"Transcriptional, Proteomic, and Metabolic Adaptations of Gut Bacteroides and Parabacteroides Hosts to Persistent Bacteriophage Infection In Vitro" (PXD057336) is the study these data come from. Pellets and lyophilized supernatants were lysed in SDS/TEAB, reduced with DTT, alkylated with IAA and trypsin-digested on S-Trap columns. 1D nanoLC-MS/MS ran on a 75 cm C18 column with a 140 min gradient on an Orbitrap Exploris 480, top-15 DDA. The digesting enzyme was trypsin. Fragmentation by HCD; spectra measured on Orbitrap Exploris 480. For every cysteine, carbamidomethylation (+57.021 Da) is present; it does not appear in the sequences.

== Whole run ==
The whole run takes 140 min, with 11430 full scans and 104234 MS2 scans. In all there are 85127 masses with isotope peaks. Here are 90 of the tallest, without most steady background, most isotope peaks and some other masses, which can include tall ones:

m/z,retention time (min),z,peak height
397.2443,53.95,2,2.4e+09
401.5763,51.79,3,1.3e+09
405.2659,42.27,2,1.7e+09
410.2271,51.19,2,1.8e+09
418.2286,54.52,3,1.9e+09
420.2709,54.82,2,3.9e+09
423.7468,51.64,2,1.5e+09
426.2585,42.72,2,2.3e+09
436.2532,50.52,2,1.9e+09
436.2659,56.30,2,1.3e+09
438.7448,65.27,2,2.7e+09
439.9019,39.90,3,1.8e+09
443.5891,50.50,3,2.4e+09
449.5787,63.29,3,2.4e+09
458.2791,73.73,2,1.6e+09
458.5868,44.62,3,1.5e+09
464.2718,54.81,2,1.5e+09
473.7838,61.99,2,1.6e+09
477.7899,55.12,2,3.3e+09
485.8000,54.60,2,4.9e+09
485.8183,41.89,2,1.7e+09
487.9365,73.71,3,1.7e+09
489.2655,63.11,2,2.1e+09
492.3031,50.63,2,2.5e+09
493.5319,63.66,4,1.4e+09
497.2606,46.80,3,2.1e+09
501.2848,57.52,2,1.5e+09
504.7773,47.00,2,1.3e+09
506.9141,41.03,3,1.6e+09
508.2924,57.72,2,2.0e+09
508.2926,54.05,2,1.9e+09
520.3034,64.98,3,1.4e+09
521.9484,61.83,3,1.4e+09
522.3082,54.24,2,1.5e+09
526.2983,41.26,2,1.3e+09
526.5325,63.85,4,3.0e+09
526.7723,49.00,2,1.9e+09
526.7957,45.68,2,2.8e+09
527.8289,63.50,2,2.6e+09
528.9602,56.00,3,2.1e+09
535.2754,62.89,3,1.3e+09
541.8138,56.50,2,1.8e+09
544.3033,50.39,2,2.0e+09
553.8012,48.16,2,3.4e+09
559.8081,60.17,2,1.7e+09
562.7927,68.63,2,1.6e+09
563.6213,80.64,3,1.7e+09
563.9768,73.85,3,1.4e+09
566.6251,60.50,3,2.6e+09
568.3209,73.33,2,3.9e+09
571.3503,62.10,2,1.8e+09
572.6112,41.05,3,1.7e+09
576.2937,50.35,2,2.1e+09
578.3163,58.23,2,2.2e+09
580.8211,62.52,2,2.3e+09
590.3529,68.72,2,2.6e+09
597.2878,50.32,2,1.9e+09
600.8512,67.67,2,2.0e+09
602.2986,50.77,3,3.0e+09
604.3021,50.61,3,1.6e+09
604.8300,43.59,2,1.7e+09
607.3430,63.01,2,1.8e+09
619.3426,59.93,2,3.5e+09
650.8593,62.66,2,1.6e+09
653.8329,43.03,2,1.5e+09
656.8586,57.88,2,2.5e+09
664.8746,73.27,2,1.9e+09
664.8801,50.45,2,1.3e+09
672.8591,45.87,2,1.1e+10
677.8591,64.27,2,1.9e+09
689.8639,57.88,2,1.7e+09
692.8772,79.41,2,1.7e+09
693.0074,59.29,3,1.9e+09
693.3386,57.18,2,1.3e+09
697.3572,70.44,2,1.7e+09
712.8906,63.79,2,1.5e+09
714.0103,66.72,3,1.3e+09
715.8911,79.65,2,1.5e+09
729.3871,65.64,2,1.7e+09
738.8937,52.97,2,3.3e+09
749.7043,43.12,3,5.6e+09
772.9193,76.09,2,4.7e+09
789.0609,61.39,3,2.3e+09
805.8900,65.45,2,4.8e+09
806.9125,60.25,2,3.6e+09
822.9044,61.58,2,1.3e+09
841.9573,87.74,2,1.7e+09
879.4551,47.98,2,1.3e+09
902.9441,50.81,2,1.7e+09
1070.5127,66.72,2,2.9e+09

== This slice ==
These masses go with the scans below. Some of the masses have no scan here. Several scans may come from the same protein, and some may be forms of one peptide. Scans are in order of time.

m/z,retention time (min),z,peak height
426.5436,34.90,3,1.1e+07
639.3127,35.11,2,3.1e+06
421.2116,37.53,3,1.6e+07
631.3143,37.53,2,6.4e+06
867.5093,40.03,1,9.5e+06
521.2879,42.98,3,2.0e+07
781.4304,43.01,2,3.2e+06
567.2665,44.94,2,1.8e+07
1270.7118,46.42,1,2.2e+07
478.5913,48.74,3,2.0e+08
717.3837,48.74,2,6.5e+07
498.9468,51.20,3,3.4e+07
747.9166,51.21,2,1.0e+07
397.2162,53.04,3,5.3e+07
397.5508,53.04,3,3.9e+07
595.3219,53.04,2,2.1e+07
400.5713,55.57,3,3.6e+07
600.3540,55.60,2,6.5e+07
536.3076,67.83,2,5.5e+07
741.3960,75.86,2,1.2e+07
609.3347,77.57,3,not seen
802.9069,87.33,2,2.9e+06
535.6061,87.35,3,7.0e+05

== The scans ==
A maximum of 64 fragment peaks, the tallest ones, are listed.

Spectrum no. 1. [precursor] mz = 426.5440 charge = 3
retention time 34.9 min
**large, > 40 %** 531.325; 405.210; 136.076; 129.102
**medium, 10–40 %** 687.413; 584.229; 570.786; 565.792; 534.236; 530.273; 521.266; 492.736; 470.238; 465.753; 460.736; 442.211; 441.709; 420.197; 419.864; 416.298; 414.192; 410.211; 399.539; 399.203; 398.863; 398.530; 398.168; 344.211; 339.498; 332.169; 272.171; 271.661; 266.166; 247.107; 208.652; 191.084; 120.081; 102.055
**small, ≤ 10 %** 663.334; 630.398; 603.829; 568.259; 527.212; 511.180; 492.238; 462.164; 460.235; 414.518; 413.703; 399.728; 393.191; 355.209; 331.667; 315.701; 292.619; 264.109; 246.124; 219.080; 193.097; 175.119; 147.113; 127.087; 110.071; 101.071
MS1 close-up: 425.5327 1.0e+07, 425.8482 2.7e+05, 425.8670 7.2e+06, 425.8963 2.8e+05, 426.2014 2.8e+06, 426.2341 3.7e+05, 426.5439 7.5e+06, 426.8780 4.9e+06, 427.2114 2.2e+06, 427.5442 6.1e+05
Peak annotations: y1 +K (147.113) | y3 +IR (416.298) | y3++ (208.652) | y4 +D (531.325) | y4++ (266.166) | y5 +V (630.398) | y5++ (315.701) | y6 +G (687.413) | y6++ (344.211) | y8++ +NE (465.753) | y9++ +E (530.273) | y10++ +A (565.792) | b2 +M(ox)A (219.080) | b4 +EN (462.164) | y1-H2O (129.102) | y7-H2O++ (399.728) | y9-H2O++ (521.266) | b4-CH4SO (398.168) | b5-CH4SO (527.212) | b6-CH4SO (584.229) | a2 (191.084) | precursor-CH4SO+++ (405.210) | Imm-E (102.055)
Sequence: M(ox)AENEGVDIRK
Match confidence: confident, 99%
Other possibilities: none
Protein: Translation initiation factor IF-2 (infB, A0AAQ0LRA3, Bacteroides intestinalis)

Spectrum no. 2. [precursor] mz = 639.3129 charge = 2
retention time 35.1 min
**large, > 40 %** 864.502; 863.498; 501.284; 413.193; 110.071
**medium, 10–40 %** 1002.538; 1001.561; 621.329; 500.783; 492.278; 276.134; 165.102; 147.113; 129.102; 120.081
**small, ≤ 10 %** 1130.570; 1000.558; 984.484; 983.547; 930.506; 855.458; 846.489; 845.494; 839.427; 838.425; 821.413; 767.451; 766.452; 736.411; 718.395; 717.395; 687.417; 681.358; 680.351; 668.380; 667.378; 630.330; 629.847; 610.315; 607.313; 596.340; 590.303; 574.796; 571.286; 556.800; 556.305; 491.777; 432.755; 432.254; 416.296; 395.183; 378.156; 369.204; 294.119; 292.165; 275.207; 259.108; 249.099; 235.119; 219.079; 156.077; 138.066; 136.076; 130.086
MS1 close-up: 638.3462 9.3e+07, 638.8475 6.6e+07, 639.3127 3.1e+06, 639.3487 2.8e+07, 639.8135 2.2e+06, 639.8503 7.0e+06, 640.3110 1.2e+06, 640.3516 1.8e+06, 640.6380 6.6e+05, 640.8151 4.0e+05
Same neutral mass as scan 1, at another charge and at about the same time. Shared peaks include scan 1's b2, y1, y3 and y6.
Peak annotations: y1 +K (147.113) | y3 +IR (416.296) | y6 +GVD (687.417) | y8 +NE (930.506) | y10 +AE (1130.570) | b2 +M(ox)A (219.079) | y1-H2O (129.102) | y1-NH3 (130.086) | precursor-CH4SO++ (607.313)
Sequence: M(ox)AENEGVDIRK
Match confidence: leaning, 65%
Other possibilities: none
Protein: Translation initiation factor IF-2 (infB, A0AAQ0LRA3, Bacteroides intestinalis), if the peptide is right
Probable co-eluting peptide: FQHPVAGTYKK, charge 2, m/z 638.34; its peaks: y2 (275.207) | b2 (276.134) | b3 (413.193) | y5 (596.340) | y6 (667.378) | b6 (680.351) | b8 (838.425) | y8 (863.498) | y9 (1000.558)

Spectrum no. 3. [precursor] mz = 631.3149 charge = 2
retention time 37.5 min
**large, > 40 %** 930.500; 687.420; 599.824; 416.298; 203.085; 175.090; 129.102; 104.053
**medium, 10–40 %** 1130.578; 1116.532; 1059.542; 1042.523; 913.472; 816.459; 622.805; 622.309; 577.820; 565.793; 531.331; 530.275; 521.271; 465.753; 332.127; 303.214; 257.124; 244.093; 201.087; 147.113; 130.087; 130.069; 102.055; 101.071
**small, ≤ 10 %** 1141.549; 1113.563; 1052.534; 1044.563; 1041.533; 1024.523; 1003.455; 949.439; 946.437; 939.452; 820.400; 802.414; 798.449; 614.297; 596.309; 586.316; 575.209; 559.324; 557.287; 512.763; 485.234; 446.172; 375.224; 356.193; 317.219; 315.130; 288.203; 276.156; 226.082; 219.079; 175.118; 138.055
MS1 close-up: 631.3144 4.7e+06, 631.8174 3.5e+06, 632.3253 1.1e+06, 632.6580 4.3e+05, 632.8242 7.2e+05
Against scan 1, this peptide measures about 15.99 Da lighter. Recurring here: that scan's y1, y3, y6, y8++, y9++ and y10++. Shifted by that mass: that scan's b2 to 203.085, b4 to 446.172.
Peak annotations: y1 +K (147.113) | y2 +R (303.214) | y3 +I (416.298) | y6 +GVD (687.420) | y7 +E (816.459) | y8 +N (930.500) | y8++ (465.753) | y9 +E (1059.542) | y9++ (530.275) | y10 +A (1130.578) | y10++ (565.793) | b2 +MA (203.085) | b3 +E (332.127) | b4 +N (446.172) | b5 +E (575.209) | y1-H2O (129.102) | y1-NH3 (130.087) | y7-H2O (798.449) | y8-NH3 (913.472) | y9-H2O (1041.533) | y9-NH3 (1042.523) | y9-H2O++ (521.271) | y10-NH3 (1113.563) | a2 (175.090) | precursor-H2O++ (622.309) | precursor-NH3++ (622.805) | internal-AE (201.087) | internal-EN-H2O (226.082) | internal-EN (244.093) | internal-AEN (315.130) | Imm-E (102.055) | Imm-M (104.053)
Sequence: MAENEGVDIRK
Match confidence: confident, 99%
Other possibilities: none
Protein: Translation initiation factor IF-2 (infB, A0AAQ0LRA3, Bacteroides intestinalis)
Probable co-eluting peptide: AM(ox)ELAREEGIK, charge 2, m/z 631.83; its peaks: b2 (219.079) | y3 (317.219) | b9 (1003.455) | y9 (1044.563) | b10 (1116.532)

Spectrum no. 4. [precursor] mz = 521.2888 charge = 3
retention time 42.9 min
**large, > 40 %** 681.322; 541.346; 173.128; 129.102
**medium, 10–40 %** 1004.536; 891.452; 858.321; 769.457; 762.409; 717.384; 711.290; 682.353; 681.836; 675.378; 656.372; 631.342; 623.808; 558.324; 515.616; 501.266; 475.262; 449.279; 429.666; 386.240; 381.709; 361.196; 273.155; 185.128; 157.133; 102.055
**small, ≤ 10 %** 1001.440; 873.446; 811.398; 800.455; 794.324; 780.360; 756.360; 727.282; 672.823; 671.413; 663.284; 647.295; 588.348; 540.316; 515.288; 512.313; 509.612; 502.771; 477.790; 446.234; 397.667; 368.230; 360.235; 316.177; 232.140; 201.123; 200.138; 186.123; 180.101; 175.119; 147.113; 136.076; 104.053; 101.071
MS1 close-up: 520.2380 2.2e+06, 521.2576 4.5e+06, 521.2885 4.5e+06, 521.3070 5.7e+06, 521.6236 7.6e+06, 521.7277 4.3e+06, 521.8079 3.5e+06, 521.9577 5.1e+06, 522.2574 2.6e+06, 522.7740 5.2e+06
Peak annotations: y1 +R (175.119) | y2 +G (232.140) | y3 +K (360.235) | y4 +D (475.262) | y5 +L (588.348) | y6 +S (675.378) | y7 +S (762.409) | y7++ (381.709) | y8 +E (891.452) | y8++ (446.234) | y9 +I (1004.536) | y9++ (502.771) | y12++ +GSI (631.342) | y14++ +AT (717.384) | b2 +KA (200.138) | b6 (558.324) | b7 +I (671.413) | b8 +E (800.455) | y8-H2O (873.446) | b6-H2O (540.316) | precursor-H2O+++ (515.288) | precursor-NH3+++ (515.616) | Imm-E (102.055)
Sequence: KATGSIIESSLDKGR
Match confidence: confident, 99%
Other possibilities: none
Protein: Translation initiation factor IF-2 (infB, A0AAQ0LRA3, Bacteroides intestinalis)
Probable co-eluting peptide: SGKLDPVIGR, charge 2, m/z 521.31; its peaks: b3 (273.155) | b4 (386.240) | b5 (501.266) | y5 (541.346) | y6 (656.372) | y7 (769.457)

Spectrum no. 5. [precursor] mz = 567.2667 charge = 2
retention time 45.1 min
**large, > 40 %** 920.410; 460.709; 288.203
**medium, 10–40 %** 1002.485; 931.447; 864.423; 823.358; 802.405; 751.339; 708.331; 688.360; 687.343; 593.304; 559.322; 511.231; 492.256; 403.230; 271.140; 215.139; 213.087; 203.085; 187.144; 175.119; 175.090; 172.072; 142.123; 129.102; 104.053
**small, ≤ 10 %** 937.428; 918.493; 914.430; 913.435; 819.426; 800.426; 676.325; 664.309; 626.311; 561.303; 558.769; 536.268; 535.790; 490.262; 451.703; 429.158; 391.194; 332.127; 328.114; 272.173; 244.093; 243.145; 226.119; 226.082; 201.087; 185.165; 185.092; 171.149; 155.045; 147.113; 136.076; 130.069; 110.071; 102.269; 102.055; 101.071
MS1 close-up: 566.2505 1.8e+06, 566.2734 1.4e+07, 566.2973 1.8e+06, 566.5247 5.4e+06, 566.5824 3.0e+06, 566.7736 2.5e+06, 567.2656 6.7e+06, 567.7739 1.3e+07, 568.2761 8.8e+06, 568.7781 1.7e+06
Compared with scan 3, the neutral mass is about 128.10 Da lighter. The peaks in common include that scan's b2 and b3. Shifted by that mass: that scan's y2 to 175.119 (y1 here), y3 to 288.203 (y2 here), y6 to 559.322 (y5 here), y7 to 688.360 (y6 here), y8 to 802.405 (y7 here).
Peak annotations: y1 +R (175.119) | y2 +I (288.203) | y3 +D (403.230) | y5 +GV (559.322) | y6 +E (688.360) | y7 +N (802.405) | y8 +E (931.447) | y9 +A (1002.485) | b2 +MA (203.085) | b3 +E (332.127) | y8-H2O (913.435) | a2 (175.090) | Imm-E (102.055) | Imm-M (104.053)
Sequence: MAENEGVDIR
Match confidence: confident, 99%
Other possibilities: none
Protein: Translation initiation factor IF-2 (infB, A0AAQ0LRA3, Bacteroides intestinalis)
Probable co-eluting peptide: ITPDDTGYPR, charge 2, m/z 567.77; its peaks: b2 (215.139) | y2 (272.173) | y4 (492.256) | y5 (593.304) | y6 (708.331) | y7 (823.358) | y8 (920.410)

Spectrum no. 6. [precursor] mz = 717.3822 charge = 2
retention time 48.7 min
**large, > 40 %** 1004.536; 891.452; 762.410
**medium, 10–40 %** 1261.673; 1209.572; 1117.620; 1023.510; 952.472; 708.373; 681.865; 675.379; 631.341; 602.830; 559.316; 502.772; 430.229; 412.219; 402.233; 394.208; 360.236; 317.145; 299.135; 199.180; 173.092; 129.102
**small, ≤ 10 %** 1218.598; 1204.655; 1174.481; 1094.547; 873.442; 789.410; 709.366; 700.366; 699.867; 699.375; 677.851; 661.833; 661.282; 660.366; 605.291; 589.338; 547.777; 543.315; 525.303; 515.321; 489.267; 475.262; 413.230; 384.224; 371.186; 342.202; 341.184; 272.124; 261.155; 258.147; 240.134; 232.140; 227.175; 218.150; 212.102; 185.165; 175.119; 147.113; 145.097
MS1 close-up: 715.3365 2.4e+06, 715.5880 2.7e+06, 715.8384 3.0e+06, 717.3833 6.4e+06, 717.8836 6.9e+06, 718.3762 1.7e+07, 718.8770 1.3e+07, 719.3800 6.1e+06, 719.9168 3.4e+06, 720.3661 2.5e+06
Relative to scan 4, this peptide measures about 128.09 Da lighter. Recurring here: that scan's y3, y4, y6, y7, y8, y9, y9++ and y12++. Shifted by that mass: that scan's b6 to 430.229 (b5 here), b7 to 543.315 (b6 here).
Peak annotations: y1 +R (175.119) | y2 +G (232.140) | y3 +K (360.236) | y4 +D (475.262) | y6 +SL (675.379) | y7 +S (762.410) | y8 +E (891.452) | y9 +I (1004.536) | y9++ (502.772) | y10 +I (1117.620) | y10++ (559.316) | y11 +S (1204.655) | y11++ (602.830) | y12 +G (1261.673) | y12++ (631.341) | y13++ +T (681.865) | b2 +AT (173.092) | b4 +GS (317.145) | b5 +I (430.229) | b6 +I (543.315) | y8-H2O (873.442) | b3-H2O (212.102) | b4-H2O (299.135) | b5-H2O (412.219) | b6-H2O (525.303) | a2 (145.097) | a5 (402.233) | a6 (515.321) | precursor-H2O++ (708.373) | internal-GSI-H2O (240.134) | internal-GSI (258.147)
Sequence: ATGSIIESSLDKGR
Match confidence: confident, 99%
Other possibilities: none
Protein: Translation initiation factor IF-2 (infB, A0AAQ0LRA3, Bacteroides intestinalis)
Probable co-eluting peptide: ILDAAYEAAKGDAK, charge 2, m/z 718.37; its peaks: y1 (147.113) | y2 (218.150) | b2 (227.175) | b3 (342.202) | y7 (660.366) | y8 (789.410) | y9 (952.472) | y10 (1023.510) | y11 (1094.547) | y12 (1209.572) | b12 (1218.598)

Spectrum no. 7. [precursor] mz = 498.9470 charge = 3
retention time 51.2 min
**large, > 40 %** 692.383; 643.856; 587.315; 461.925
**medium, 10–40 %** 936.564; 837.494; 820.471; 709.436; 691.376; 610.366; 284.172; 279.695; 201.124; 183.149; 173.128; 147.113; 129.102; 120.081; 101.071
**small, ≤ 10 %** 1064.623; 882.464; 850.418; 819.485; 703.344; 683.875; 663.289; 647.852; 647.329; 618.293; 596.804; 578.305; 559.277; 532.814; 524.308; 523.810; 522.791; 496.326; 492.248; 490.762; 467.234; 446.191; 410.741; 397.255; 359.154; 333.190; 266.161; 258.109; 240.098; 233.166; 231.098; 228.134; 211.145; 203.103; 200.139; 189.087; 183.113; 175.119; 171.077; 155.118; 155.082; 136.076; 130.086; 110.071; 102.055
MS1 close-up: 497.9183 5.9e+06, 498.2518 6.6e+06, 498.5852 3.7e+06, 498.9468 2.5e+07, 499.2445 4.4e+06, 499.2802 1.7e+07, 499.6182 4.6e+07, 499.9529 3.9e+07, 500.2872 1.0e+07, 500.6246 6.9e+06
Peak annotations: y1 +K (147.113) | y2 +H (284.172) | y3 +I (397.255) | y4 +V (496.326) | y5 +N (610.366) | y6 +V (709.436) | y7 +Q (837.494) | y8 +V (936.564) | y9 +Q (1064.623) | y9++ (532.814) | y12++ +STE (691.376) | b2 +LS (201.124) | b5 +TEQ (559.277) | y1-H2O (129.102) | y1-NH3 (130.086) | y2-H2O (266.161) | y7-NH3 (820.471) | y7-NH3++ (410.741) | b2-H2O (183.113) | a2 (173.128) | internal-TEQ (359.154) | internal-STEQ (446.191) | Imm-Q (101.071) | Imm-E (102.055) | Imm-H (110.071)
Sequence: LSTEQVQVNVIHK
Match confidence: confident, 99%
Other possibilities: none
Protein: Translation initiation factor IF-2 (infB, A0AAQ0LRA3, Bacteroides intestinalis)

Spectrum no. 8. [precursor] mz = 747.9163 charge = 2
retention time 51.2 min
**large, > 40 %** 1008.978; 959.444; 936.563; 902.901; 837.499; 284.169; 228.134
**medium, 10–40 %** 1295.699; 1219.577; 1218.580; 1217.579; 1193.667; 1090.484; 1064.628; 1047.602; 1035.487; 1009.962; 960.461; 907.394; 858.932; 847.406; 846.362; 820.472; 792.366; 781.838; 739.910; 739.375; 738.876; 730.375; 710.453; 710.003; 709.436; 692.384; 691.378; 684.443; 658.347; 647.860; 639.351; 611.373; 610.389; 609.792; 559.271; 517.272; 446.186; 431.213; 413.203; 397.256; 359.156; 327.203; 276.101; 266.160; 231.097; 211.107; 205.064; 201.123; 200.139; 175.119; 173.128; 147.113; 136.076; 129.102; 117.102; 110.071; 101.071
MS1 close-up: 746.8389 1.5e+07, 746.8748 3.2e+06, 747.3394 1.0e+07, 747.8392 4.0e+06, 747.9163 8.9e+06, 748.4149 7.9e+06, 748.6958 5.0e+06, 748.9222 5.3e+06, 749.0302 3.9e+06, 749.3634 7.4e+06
The same neutral mass as scan 7, at another charge and at about the same time. The peaks in common include scan 7's y1, y2, y3, y6, y7, y8, y9 and y12++.
Peak annotations: y1 +K (147.113) | y2 +H (284.169) | y3 +I (397.256) | y6 +VNV (709.436) | y7 +Q (837.499) | y8 +V (936.563) | y9 +Q (1064.628) | y10 +E (1193.667) | y11++ +T (647.860) | y12++ +S (691.378) | b2 +LS (201.123) | b4 +TE (431.213) | b5 +Q (559.271) | b6 +V (658.347) | y1-H2O (129.102) | y2-H2O (266.160) | y7-NH3 (820.472) | y9-NH3 (1047.602) | y11-NH3++ (639.351) | b4-H2O (413.203) | a2 (173.128) | internal-TEQ (359.156) | internal-STEQ (446.186) | Imm-Q (101.071) | Imm-H (110.071)
Sequence: LSTEQVQVNVIHK
Match confidence: confident, 99%
Other possibilities: none
Protein: Translation initiation factor IF-2 (infB, A0AAQ0LRA3, Bacteroides intestinalis)
Probable co-eluting peptide: VQVILECTEHKDSGMPGTSR, charge 3, m/z 748.70; its peaks: y1 (175.119) | b2 (228.134) | b3 (327.203) | y5 (517.272) | y8 (792.366) | y9 (907.394) | y10 (1035.487)

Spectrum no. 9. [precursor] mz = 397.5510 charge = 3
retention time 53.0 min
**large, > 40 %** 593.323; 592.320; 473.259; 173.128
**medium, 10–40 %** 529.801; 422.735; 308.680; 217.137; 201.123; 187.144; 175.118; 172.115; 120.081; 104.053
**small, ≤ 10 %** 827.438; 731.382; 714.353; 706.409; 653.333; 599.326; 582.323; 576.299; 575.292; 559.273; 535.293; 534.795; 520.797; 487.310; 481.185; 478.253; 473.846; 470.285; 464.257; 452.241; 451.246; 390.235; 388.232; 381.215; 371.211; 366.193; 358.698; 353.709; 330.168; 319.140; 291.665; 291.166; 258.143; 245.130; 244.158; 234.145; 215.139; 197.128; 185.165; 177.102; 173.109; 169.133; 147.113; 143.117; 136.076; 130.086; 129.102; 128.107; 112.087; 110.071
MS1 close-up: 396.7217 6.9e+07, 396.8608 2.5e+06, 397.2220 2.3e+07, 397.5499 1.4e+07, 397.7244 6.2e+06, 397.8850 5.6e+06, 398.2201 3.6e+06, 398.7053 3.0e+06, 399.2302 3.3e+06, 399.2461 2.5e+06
Peak annotations: y1 +R (175.118) | y4 +VGR (487.310) | y4++ (244.158) | y5++ +E (308.680) | y6 +D (731.382) | y6++ (366.193) | y7++ +L (422.735) | y8++ +T (473.259) | y9++ +L (529.801) | b2 +ML (245.130) | y3-NH3 (371.211) | y4-NH3 (470.285) | y5-NH3 (599.326) | y6-NH3 (714.353) | y7-NH3 (827.438) | y8-H2O++ (464.257) | y9-H2O++ (520.797) | a2 (217.137) | internal-TLD (330.168) | Imm-M (104.053) | Imm-R-NH3 (112.087)
Sequence: MLTLDEVGRR with an M+1 precursor
Match confidence: confident, 99%
Other possibilities: none
Protein: Translation initiation factor IF-2 (infB, A0AAQ0LRA3, Bacteroides intestinalis)

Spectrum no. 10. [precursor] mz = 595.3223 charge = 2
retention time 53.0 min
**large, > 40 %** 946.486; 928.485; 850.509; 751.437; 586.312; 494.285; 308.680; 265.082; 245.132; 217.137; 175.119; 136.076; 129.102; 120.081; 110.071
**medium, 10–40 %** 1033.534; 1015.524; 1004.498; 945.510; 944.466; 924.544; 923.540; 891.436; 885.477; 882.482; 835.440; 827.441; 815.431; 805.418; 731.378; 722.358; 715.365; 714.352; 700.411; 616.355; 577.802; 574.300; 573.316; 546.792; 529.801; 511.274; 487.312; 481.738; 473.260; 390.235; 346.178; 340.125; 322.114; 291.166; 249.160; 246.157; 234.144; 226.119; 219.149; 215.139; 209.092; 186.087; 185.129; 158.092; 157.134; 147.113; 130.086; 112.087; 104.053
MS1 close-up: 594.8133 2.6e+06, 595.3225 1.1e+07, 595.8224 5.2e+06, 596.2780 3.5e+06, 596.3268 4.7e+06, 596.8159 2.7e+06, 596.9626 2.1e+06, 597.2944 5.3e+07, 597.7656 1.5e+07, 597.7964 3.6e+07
Peak annotations: y1 +R (175.119) | y4 +VGR (487.312) | y5 +E (616.355) | y5++ (308.680) | y6 +D (731.378) | y8 +TL (945.510) | y8++ (473.260) | y9++ +L (529.801) | b2 +ML (245.132) | b3 +T (346.178) | b9 (1015.524) | y1-NH3 (158.092) | y6-NH3 (714.352) | y7-NH3 (827.441) | y8-NH3 (928.485) | a2 (217.137) | precursor-H2O++ (586.312) | Imm-M (104.053) | Imm-R-NH3 (112.087)
Sequence: MLTLDEVGRR
Match confidence: confident, 99%
Other possibilities: none
Protein: Translation initiation factor IF-2 (infB, A0AAQ0LRA3, Bacteroides intestinalis)

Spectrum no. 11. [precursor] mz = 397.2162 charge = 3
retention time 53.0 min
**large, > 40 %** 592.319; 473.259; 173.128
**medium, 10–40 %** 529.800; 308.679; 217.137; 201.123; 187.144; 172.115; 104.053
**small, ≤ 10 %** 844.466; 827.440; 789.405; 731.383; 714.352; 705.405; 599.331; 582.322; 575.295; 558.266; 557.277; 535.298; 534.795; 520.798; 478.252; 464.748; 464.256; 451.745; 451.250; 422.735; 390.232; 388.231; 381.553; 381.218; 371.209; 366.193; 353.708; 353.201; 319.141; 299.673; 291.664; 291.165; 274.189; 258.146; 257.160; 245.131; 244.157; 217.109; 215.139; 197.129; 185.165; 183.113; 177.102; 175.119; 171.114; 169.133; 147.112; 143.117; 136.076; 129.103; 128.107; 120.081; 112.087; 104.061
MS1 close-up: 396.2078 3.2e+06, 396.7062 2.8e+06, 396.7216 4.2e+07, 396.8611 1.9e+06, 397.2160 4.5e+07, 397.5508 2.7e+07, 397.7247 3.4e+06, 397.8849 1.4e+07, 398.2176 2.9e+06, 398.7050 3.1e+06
Same neutral mass as scan 10, at another charge and at about the same time. Shared peaks include scan 10's b2, y1, y5++, y6, y8++ and y9++.
Peak annotations: y1 +R (175.119) | y4++ +VGR (244.157) | y5++ +E (308.679) | y6 +D (731.383) | y6++ (366.193) | y7 +L (844.466) | y7++ (422.735) | y8++ +T (473.259) | y9++ +L (529.800) | b2 +ML (245.131) | y5-NH3 (599.331) | y5-H2O++ (299.673) | y6-NH3 (714.352) | y7-NH3 (827.440) | y8-H2O++ (464.256) | y8-NH3++ (464.748) | y9-H2O++ (520.798) | a2 (217.137) | internal-LT-CO (187.144) | internal-LT-H2O (197.129) | internal-LT (215.139) | Imm-M (104.053) | Imm-R-NH3 (112.087)
Sequence: MLTLDEVGRR
Match confidence: confident, 98%
Other possibilities: none
Protein: Translation initiation factor IF-2 (infB, A0AAQ0LRA3, Bacteroides intestinalis)
Probable co-eluting peptide: SLGFNVR, charge 2, m/z 396.72; its peaks: b2 (201.123) | b3 (258.146) | y2 (274.189) | y3 (388.231) | y4 (535.298) | y5 (592.319) | y6 (705.405)

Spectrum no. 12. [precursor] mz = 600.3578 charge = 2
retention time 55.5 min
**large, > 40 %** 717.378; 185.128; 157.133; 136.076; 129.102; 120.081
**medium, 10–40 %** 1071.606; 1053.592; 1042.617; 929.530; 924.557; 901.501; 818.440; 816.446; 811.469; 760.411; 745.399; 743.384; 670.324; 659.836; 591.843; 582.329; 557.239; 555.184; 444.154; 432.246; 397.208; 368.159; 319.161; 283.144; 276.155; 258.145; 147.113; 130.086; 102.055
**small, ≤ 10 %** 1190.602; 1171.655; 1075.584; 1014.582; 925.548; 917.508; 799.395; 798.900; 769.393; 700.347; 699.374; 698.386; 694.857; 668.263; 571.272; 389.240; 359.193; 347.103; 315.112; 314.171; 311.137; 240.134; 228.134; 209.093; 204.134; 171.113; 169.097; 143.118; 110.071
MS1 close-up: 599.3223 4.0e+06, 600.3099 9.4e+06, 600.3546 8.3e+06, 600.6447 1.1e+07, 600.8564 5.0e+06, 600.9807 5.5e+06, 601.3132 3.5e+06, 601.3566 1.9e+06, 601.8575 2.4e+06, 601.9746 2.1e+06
Peak annotations: y1 +K (147.113) | y2 +E (276.155) | y3 +L (389.240) | y8 (901.501) | y9 +L (1014.582) | y10 +G (1071.606) | b7 (698.386) | b8 +L (811.469) | b9 +L (924.557) | b10 +E (1053.592) | y1-H2O (129.102) | y1-NH3 (130.086) | y2-H2O (258.145) | b2-NH3 (169.097) | precursor-NH3++ (591.843) | internal-GLG (228.134) | Imm-E (102.055)
Sequence: KGLGVNELLEK
Match confidence: fairly confident, 90%
Other possibilities: none
Protein: Translation initiation factor IF-2 (infB, A0AAQ0LRA3, Bacteroides intestinalis)
Probable co-eluting peptide: AIEPGCEIIVPSKEEK, charge 3, m/z 600.31; its peaks: b2 (185.128) | b3 (314.171) | y6 (717.378) | y7 (816.446) | y8 (929.530) | y9 (1042.617) | y10 (1171.655)

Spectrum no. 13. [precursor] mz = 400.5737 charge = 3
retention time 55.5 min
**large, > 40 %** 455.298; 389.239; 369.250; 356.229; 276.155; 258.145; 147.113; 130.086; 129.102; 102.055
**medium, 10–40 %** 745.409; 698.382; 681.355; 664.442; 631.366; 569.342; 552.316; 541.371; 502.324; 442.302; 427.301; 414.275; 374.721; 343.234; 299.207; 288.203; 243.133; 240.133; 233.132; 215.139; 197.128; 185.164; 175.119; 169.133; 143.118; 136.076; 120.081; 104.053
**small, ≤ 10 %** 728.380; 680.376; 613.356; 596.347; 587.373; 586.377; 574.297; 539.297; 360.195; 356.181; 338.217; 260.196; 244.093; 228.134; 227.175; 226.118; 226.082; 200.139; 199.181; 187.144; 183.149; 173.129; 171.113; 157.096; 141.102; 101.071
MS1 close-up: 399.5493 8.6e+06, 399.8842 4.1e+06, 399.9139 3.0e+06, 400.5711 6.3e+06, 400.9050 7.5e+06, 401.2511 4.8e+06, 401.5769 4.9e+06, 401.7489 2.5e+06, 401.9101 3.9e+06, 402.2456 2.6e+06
Same neutral mass as scan 12, at another charge and at about the same time. Recurring here: scan 12's b7, y1, y2 and y3.
Peak annotations: y1 +K (147.113) | y2 +E (276.155) | y3 +L (389.239) | y4 +L (502.324) | y5 +E (631.366) | y6 +N (745.409) | b3 +KGL (299.207) | b4 +G (356.229) | b5 +V (455.298) | b6 +N (569.342) | b7 +E (698.382) | y1-H2O (129.102) | y1-NH3 (130.086) | y2-H2O (258.145) | y5-H2O (613.356) | y6-NH3 (728.380) | b3-H2O++ (141.102) | b4-H2O (338.217) | b6-NH3 (552.316) | b7-H2O (680.376) | b7-NH3 (681.355) | a5 (427.301) | internal-GL-CO (143.118) | internal-GV (157.096) | internal-GL (171.113) | internal-LL-CO (199.181) | internal-EL-CO (215.139) | internal-NE-H2O (226.082) | internal-LL (227.175) | internal-GLG (228.134) | internal-EL (243.133) | internal-NE (244.093) | Imm-E (102.055)
Sequence: KGLGVNELLEK
Match confidence: fairly confident, 90%
Other possibilities: none
Protein: Translation initiation factor IF-2 (infB, A0AAQ0LRA3, Bacteroides intestinalis)
Probable co-eluting peptide: M(ox)IVVPVK, charge 2, m/z 401.25; its peaks: y3 (343.234) | b3 (360.195) | y4 (442.302) | y5 (541.371)

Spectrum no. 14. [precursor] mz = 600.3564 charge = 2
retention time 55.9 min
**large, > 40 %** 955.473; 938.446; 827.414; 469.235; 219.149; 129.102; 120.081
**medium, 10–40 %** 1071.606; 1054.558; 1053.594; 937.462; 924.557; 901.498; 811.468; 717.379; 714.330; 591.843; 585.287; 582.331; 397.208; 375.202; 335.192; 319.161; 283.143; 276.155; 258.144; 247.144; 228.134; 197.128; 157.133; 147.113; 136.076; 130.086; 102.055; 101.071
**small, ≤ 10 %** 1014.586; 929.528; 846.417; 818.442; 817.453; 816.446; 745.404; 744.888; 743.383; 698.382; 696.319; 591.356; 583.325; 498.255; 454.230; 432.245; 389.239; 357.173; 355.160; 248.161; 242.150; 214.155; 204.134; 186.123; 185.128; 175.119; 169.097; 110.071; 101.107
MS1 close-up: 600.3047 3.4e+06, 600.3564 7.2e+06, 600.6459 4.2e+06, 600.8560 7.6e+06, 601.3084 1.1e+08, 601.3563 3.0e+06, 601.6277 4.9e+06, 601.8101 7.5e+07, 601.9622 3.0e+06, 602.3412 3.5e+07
The same neutral mass as scan 13, at another charge and at about the same time. Shared peaks include scan 13's b7, y1, y2, y3 and y6.
Peak annotations: y1 +K (147.113) | y2 +E (276.155) | y3 +L (389.239) | y6 +NEL (745.404) | y8 +GV (901.498) | y9 +L (1014.586) | y10 +G (1071.606) | b2 +KG (186.123) | b7 (698.382) | b8 +L (811.468) | b9 +L (924.557) | b10 +E (1053.594) | y1-H2O (129.102) | y1-NH3 (130.086) | y2-H2O (258.144) | b2-NH3 (169.097) | b5-H2O++ (219.149) | a1 (101.107) | precursor-NH3++ (591.843) | internal-GLG (228.134) | Imm-E (102.055)
Sequence: KGLGVNELLEK
Match confidence: confident, 99%
Other possibilities: none
Protein: Translation initiation factor IF-2 (infB, A0AAQ0LRA3, Bacteroides intestinalis)
Probable co-eluting peptide: FVQLESYSTK, charge 2, m/z 601.31; its peaks: b2 (247.144) | y2 (248.161) | y3 (335.192) | b3 (375.202) | y4 (498.255) | y5 (585.287) | y6 (714.330) | y7 (827.414) | y8 (955.473)

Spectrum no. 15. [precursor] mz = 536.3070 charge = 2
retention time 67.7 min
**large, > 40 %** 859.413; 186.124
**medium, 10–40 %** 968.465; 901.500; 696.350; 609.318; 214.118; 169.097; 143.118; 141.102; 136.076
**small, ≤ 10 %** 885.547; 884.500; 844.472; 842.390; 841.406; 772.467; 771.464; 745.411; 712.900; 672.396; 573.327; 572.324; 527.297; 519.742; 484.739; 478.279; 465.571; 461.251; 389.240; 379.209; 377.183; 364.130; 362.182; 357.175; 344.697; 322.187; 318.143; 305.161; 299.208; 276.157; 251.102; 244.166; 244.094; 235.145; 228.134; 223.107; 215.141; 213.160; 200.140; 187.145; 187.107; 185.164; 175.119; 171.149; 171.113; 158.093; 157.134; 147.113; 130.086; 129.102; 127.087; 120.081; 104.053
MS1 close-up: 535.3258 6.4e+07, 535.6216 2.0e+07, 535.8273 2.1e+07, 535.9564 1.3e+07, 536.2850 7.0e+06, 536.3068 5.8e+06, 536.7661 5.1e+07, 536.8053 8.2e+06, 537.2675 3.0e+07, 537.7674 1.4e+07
Relative to scan 14, the neutral mass is about 128.10 Da lighter. Shared peaks include that scan's y1, y2, y3, y6 and y8.
Peak annotations: y1 +K (147.113) | y2 +E (276.157) | y3 +L (389.240) | y6 +NEL (745.411) | y7 +V (844.472) | y8 +G (901.500) | b2 +GL (171.113) | b3 +G (228.134) | y1-H2O (129.102) | y1-NH3 (130.086) | a2 (143.118) | a3 (200.140) | precursor-H2O++ (527.297)
Sequence: GLGVNELLEK
Match confidence: fairly confident, 90%
Other possibilities: none
Protein: Translation initiation factor IF-2 (infB, A0AAQ0LRA3, Bacteroides intestinalis)
Probable co-eluting peptide: NVYSMVGFR, charge 2, m/z 536.77; its peaks: y1 (175.119) | b2 (214.118) | y2 (322.187) | b3 (377.183) | y3 (379.209) | y4 (478.279) | y5 (609.318) | y6 (696.350) | y7 (859.413)

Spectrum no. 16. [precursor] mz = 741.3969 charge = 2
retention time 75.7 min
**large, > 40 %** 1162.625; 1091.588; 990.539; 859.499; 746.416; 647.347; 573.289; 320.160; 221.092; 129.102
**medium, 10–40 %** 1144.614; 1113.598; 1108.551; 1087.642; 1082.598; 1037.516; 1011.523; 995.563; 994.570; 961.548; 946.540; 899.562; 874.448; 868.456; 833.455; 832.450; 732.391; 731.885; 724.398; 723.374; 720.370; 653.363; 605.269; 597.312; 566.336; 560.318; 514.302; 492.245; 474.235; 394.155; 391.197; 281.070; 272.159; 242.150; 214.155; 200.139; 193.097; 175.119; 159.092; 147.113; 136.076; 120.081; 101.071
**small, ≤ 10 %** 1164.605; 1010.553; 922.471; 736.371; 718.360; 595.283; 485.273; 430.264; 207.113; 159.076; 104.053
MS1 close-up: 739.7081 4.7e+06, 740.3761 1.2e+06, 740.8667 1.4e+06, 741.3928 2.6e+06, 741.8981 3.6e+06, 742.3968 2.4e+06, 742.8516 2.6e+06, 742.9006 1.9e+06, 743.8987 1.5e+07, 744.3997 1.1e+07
Peak annotations: y1 +R (175.119) | y5 (560.318) | y6 +S (647.347) | y7 +V (746.416) | y8 +L (859.499) | y9 +M (990.539) | y10 +T (1091.588) | y11 +A (1162.625) | b2 +GY (221.092) | b3 +V (320.160) | b4 +A (391.197) | b5 +T (492.245) | b7 +ML (736.371) | b9 +VS (922.471) | y11-H2O (1144.614) | b5-H2O (474.235) | b7-H2O (718.360) | a2 (193.097) | precursor-H2O++ (732.391) | internal-GT (159.076) | internal-VAT (272.159) | Imm-M (104.053) | Imm-Y (136.076)
Sequence: GYVATMLVSNGTLR
Match confidence: fairly confident, 90%
Other possibilities: none
Protein: Translation initiation factor IF-2 (infB, A0AAQ0LRA3, Bacteroides intestinalis)

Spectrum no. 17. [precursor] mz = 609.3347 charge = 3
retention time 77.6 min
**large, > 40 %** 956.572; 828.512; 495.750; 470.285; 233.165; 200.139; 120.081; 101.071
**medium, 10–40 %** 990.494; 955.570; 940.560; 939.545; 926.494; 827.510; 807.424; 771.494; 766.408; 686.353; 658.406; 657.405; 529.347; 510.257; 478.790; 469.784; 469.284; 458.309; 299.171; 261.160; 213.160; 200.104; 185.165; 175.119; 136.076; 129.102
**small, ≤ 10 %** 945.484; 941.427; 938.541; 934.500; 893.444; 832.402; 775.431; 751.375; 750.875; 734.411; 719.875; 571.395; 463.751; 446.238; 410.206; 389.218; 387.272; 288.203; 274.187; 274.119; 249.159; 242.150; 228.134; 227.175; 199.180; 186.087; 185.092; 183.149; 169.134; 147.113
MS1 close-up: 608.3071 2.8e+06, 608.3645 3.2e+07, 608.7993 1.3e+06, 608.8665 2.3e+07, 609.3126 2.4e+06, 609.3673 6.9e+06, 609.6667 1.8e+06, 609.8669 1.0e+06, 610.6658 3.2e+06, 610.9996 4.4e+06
Peak annotations: y1 +R (175.119) | y12++ (686.353) | y13++ +E (750.875) | y14++ +L (807.424) | b2 +VL (213.160) | a2 (185.165) | y13++ isotope (751.375)
Sequence: VLLEAEMLDLKANPNR
Match confidence: fairly confident, 90%
Other possibilities: none
Protein: Translation initiation factor IF-2 (infB, A0AAQ0LRA3, Bacteroides intestinalis)
Probable co-eluting peptide: FIQGLQAALVR, charge 2, m/z 608.36; its peaks: b2 (261.160) | y2 (274.187) | y3 (387.272) | b3 (389.218) | b4 (446.238) | y4 (458.309) | y5 (529.347) | y6 (657.405) | y8 (827.510) | y9 (955.570)

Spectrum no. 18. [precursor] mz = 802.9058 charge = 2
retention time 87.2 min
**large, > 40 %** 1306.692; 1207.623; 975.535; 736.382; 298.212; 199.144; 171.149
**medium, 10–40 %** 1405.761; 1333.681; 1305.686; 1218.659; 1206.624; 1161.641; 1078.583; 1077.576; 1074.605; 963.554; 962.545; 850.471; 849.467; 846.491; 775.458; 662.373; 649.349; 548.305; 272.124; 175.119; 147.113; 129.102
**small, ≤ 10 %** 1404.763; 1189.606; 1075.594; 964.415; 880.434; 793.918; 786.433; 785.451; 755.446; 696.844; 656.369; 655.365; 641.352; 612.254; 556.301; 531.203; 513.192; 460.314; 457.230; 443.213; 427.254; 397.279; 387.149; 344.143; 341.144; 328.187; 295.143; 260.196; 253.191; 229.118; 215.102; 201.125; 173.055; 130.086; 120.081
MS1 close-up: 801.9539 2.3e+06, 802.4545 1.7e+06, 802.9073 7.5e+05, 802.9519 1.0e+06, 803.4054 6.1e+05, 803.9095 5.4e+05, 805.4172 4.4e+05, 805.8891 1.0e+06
Peak annotations: y1 +K (147.113) | y2 +I (260.196) | y4 +SL (460.314) | y6 +SD (662.373) | y7 +L (775.458) | y8 +A (846.491) | y9 +E (975.535) | y10 +V (1074.605) | y11 +S (1161.641) | y12 +G (1218.659) | y13 +D (1333.681) | b2 +GD (173.055) | b3 +V (272.124) | b4 +D (387.149) | b6 +GS (531.203) | y1-H2O (129.102) | y1-NH3 (130.086) | b6-H2O (513.192) | b7-H2O (612.254)
Sequence: GDVDGSVEALSDSLIK
Match confidence: confident, 99%
Other possibilities: none
Protein: Translation initiation factor IF-2 (infB, A0AAQ0LRA3, Bacteroides intestinalis)
Probable co-eluting peptide: VVVVEDLISTGGSSLK, charge 2, m/z 801.95; its peaks: b2 (199.144) | b3 (298.212) | b4 (397.279) | y6 (548.305) | b6 (641.352) | y7 (649.349) | y8 (736.382) | y9 (849.467) | y10 (962.545) | y11 (1077.576) | y12 (1206.624) | y13 (1305.686) | y14 (1404.763)

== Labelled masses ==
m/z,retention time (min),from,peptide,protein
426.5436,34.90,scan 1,M(ox)AENEGVDIRK,infB
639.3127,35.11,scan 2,M(ox)AENEGVDIRK (uncertain),"infB, if the peptide is right"
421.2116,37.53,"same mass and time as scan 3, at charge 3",MAENEGVDIRK,infB
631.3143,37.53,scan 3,MAENEGVDIRK,infB
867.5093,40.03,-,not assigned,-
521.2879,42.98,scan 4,KATGSIIESSLDKGR,infB
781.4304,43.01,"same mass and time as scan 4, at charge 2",KATGSIIESSLDKGR,infB
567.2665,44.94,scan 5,MAENEGVDIR,infB
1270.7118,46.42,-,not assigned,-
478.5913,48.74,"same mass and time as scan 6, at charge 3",ATGSIIESSLDKGR,infB
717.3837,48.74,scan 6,ATGSIIESSLDKGR,infB
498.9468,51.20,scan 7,LSTEQVQVNVIHK,infB
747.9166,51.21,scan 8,LSTEQVQVNVIHK,infB
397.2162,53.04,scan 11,MLTLDEVGRR,infB
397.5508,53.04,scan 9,MLTLDEVGRR with an M+1 precursor,infB
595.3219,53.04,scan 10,MLTLDEVGRR,infB
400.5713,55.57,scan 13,KGLGVNELLEK,infB
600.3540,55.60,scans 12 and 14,KGLGVNELLEK,infB
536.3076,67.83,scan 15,GLGVNELLEK,infB
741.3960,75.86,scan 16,GYVATMLVSNGTLR,infB
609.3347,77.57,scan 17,VLLEAEMLDLKANPNR,infB
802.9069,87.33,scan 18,GDVDGSVEALSDSLIK,infB
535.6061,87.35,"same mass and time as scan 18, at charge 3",GDVDGSVEALSDSLIK,infB

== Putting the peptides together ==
- Scans 1, 3, 4, 5, 6, 7, 8, 9, 10, 11, 12, 13, 14, 15, 16, 17 and 18: 11 peptides of Translation initiation factor IF-2 (infB, A0AAQ0LRA3, Bacteroides intestinalis). These scans cover residues 676-731, 810-819, 834-862 and 896-906 of its 1028 residues. Scan 2 may belong here too.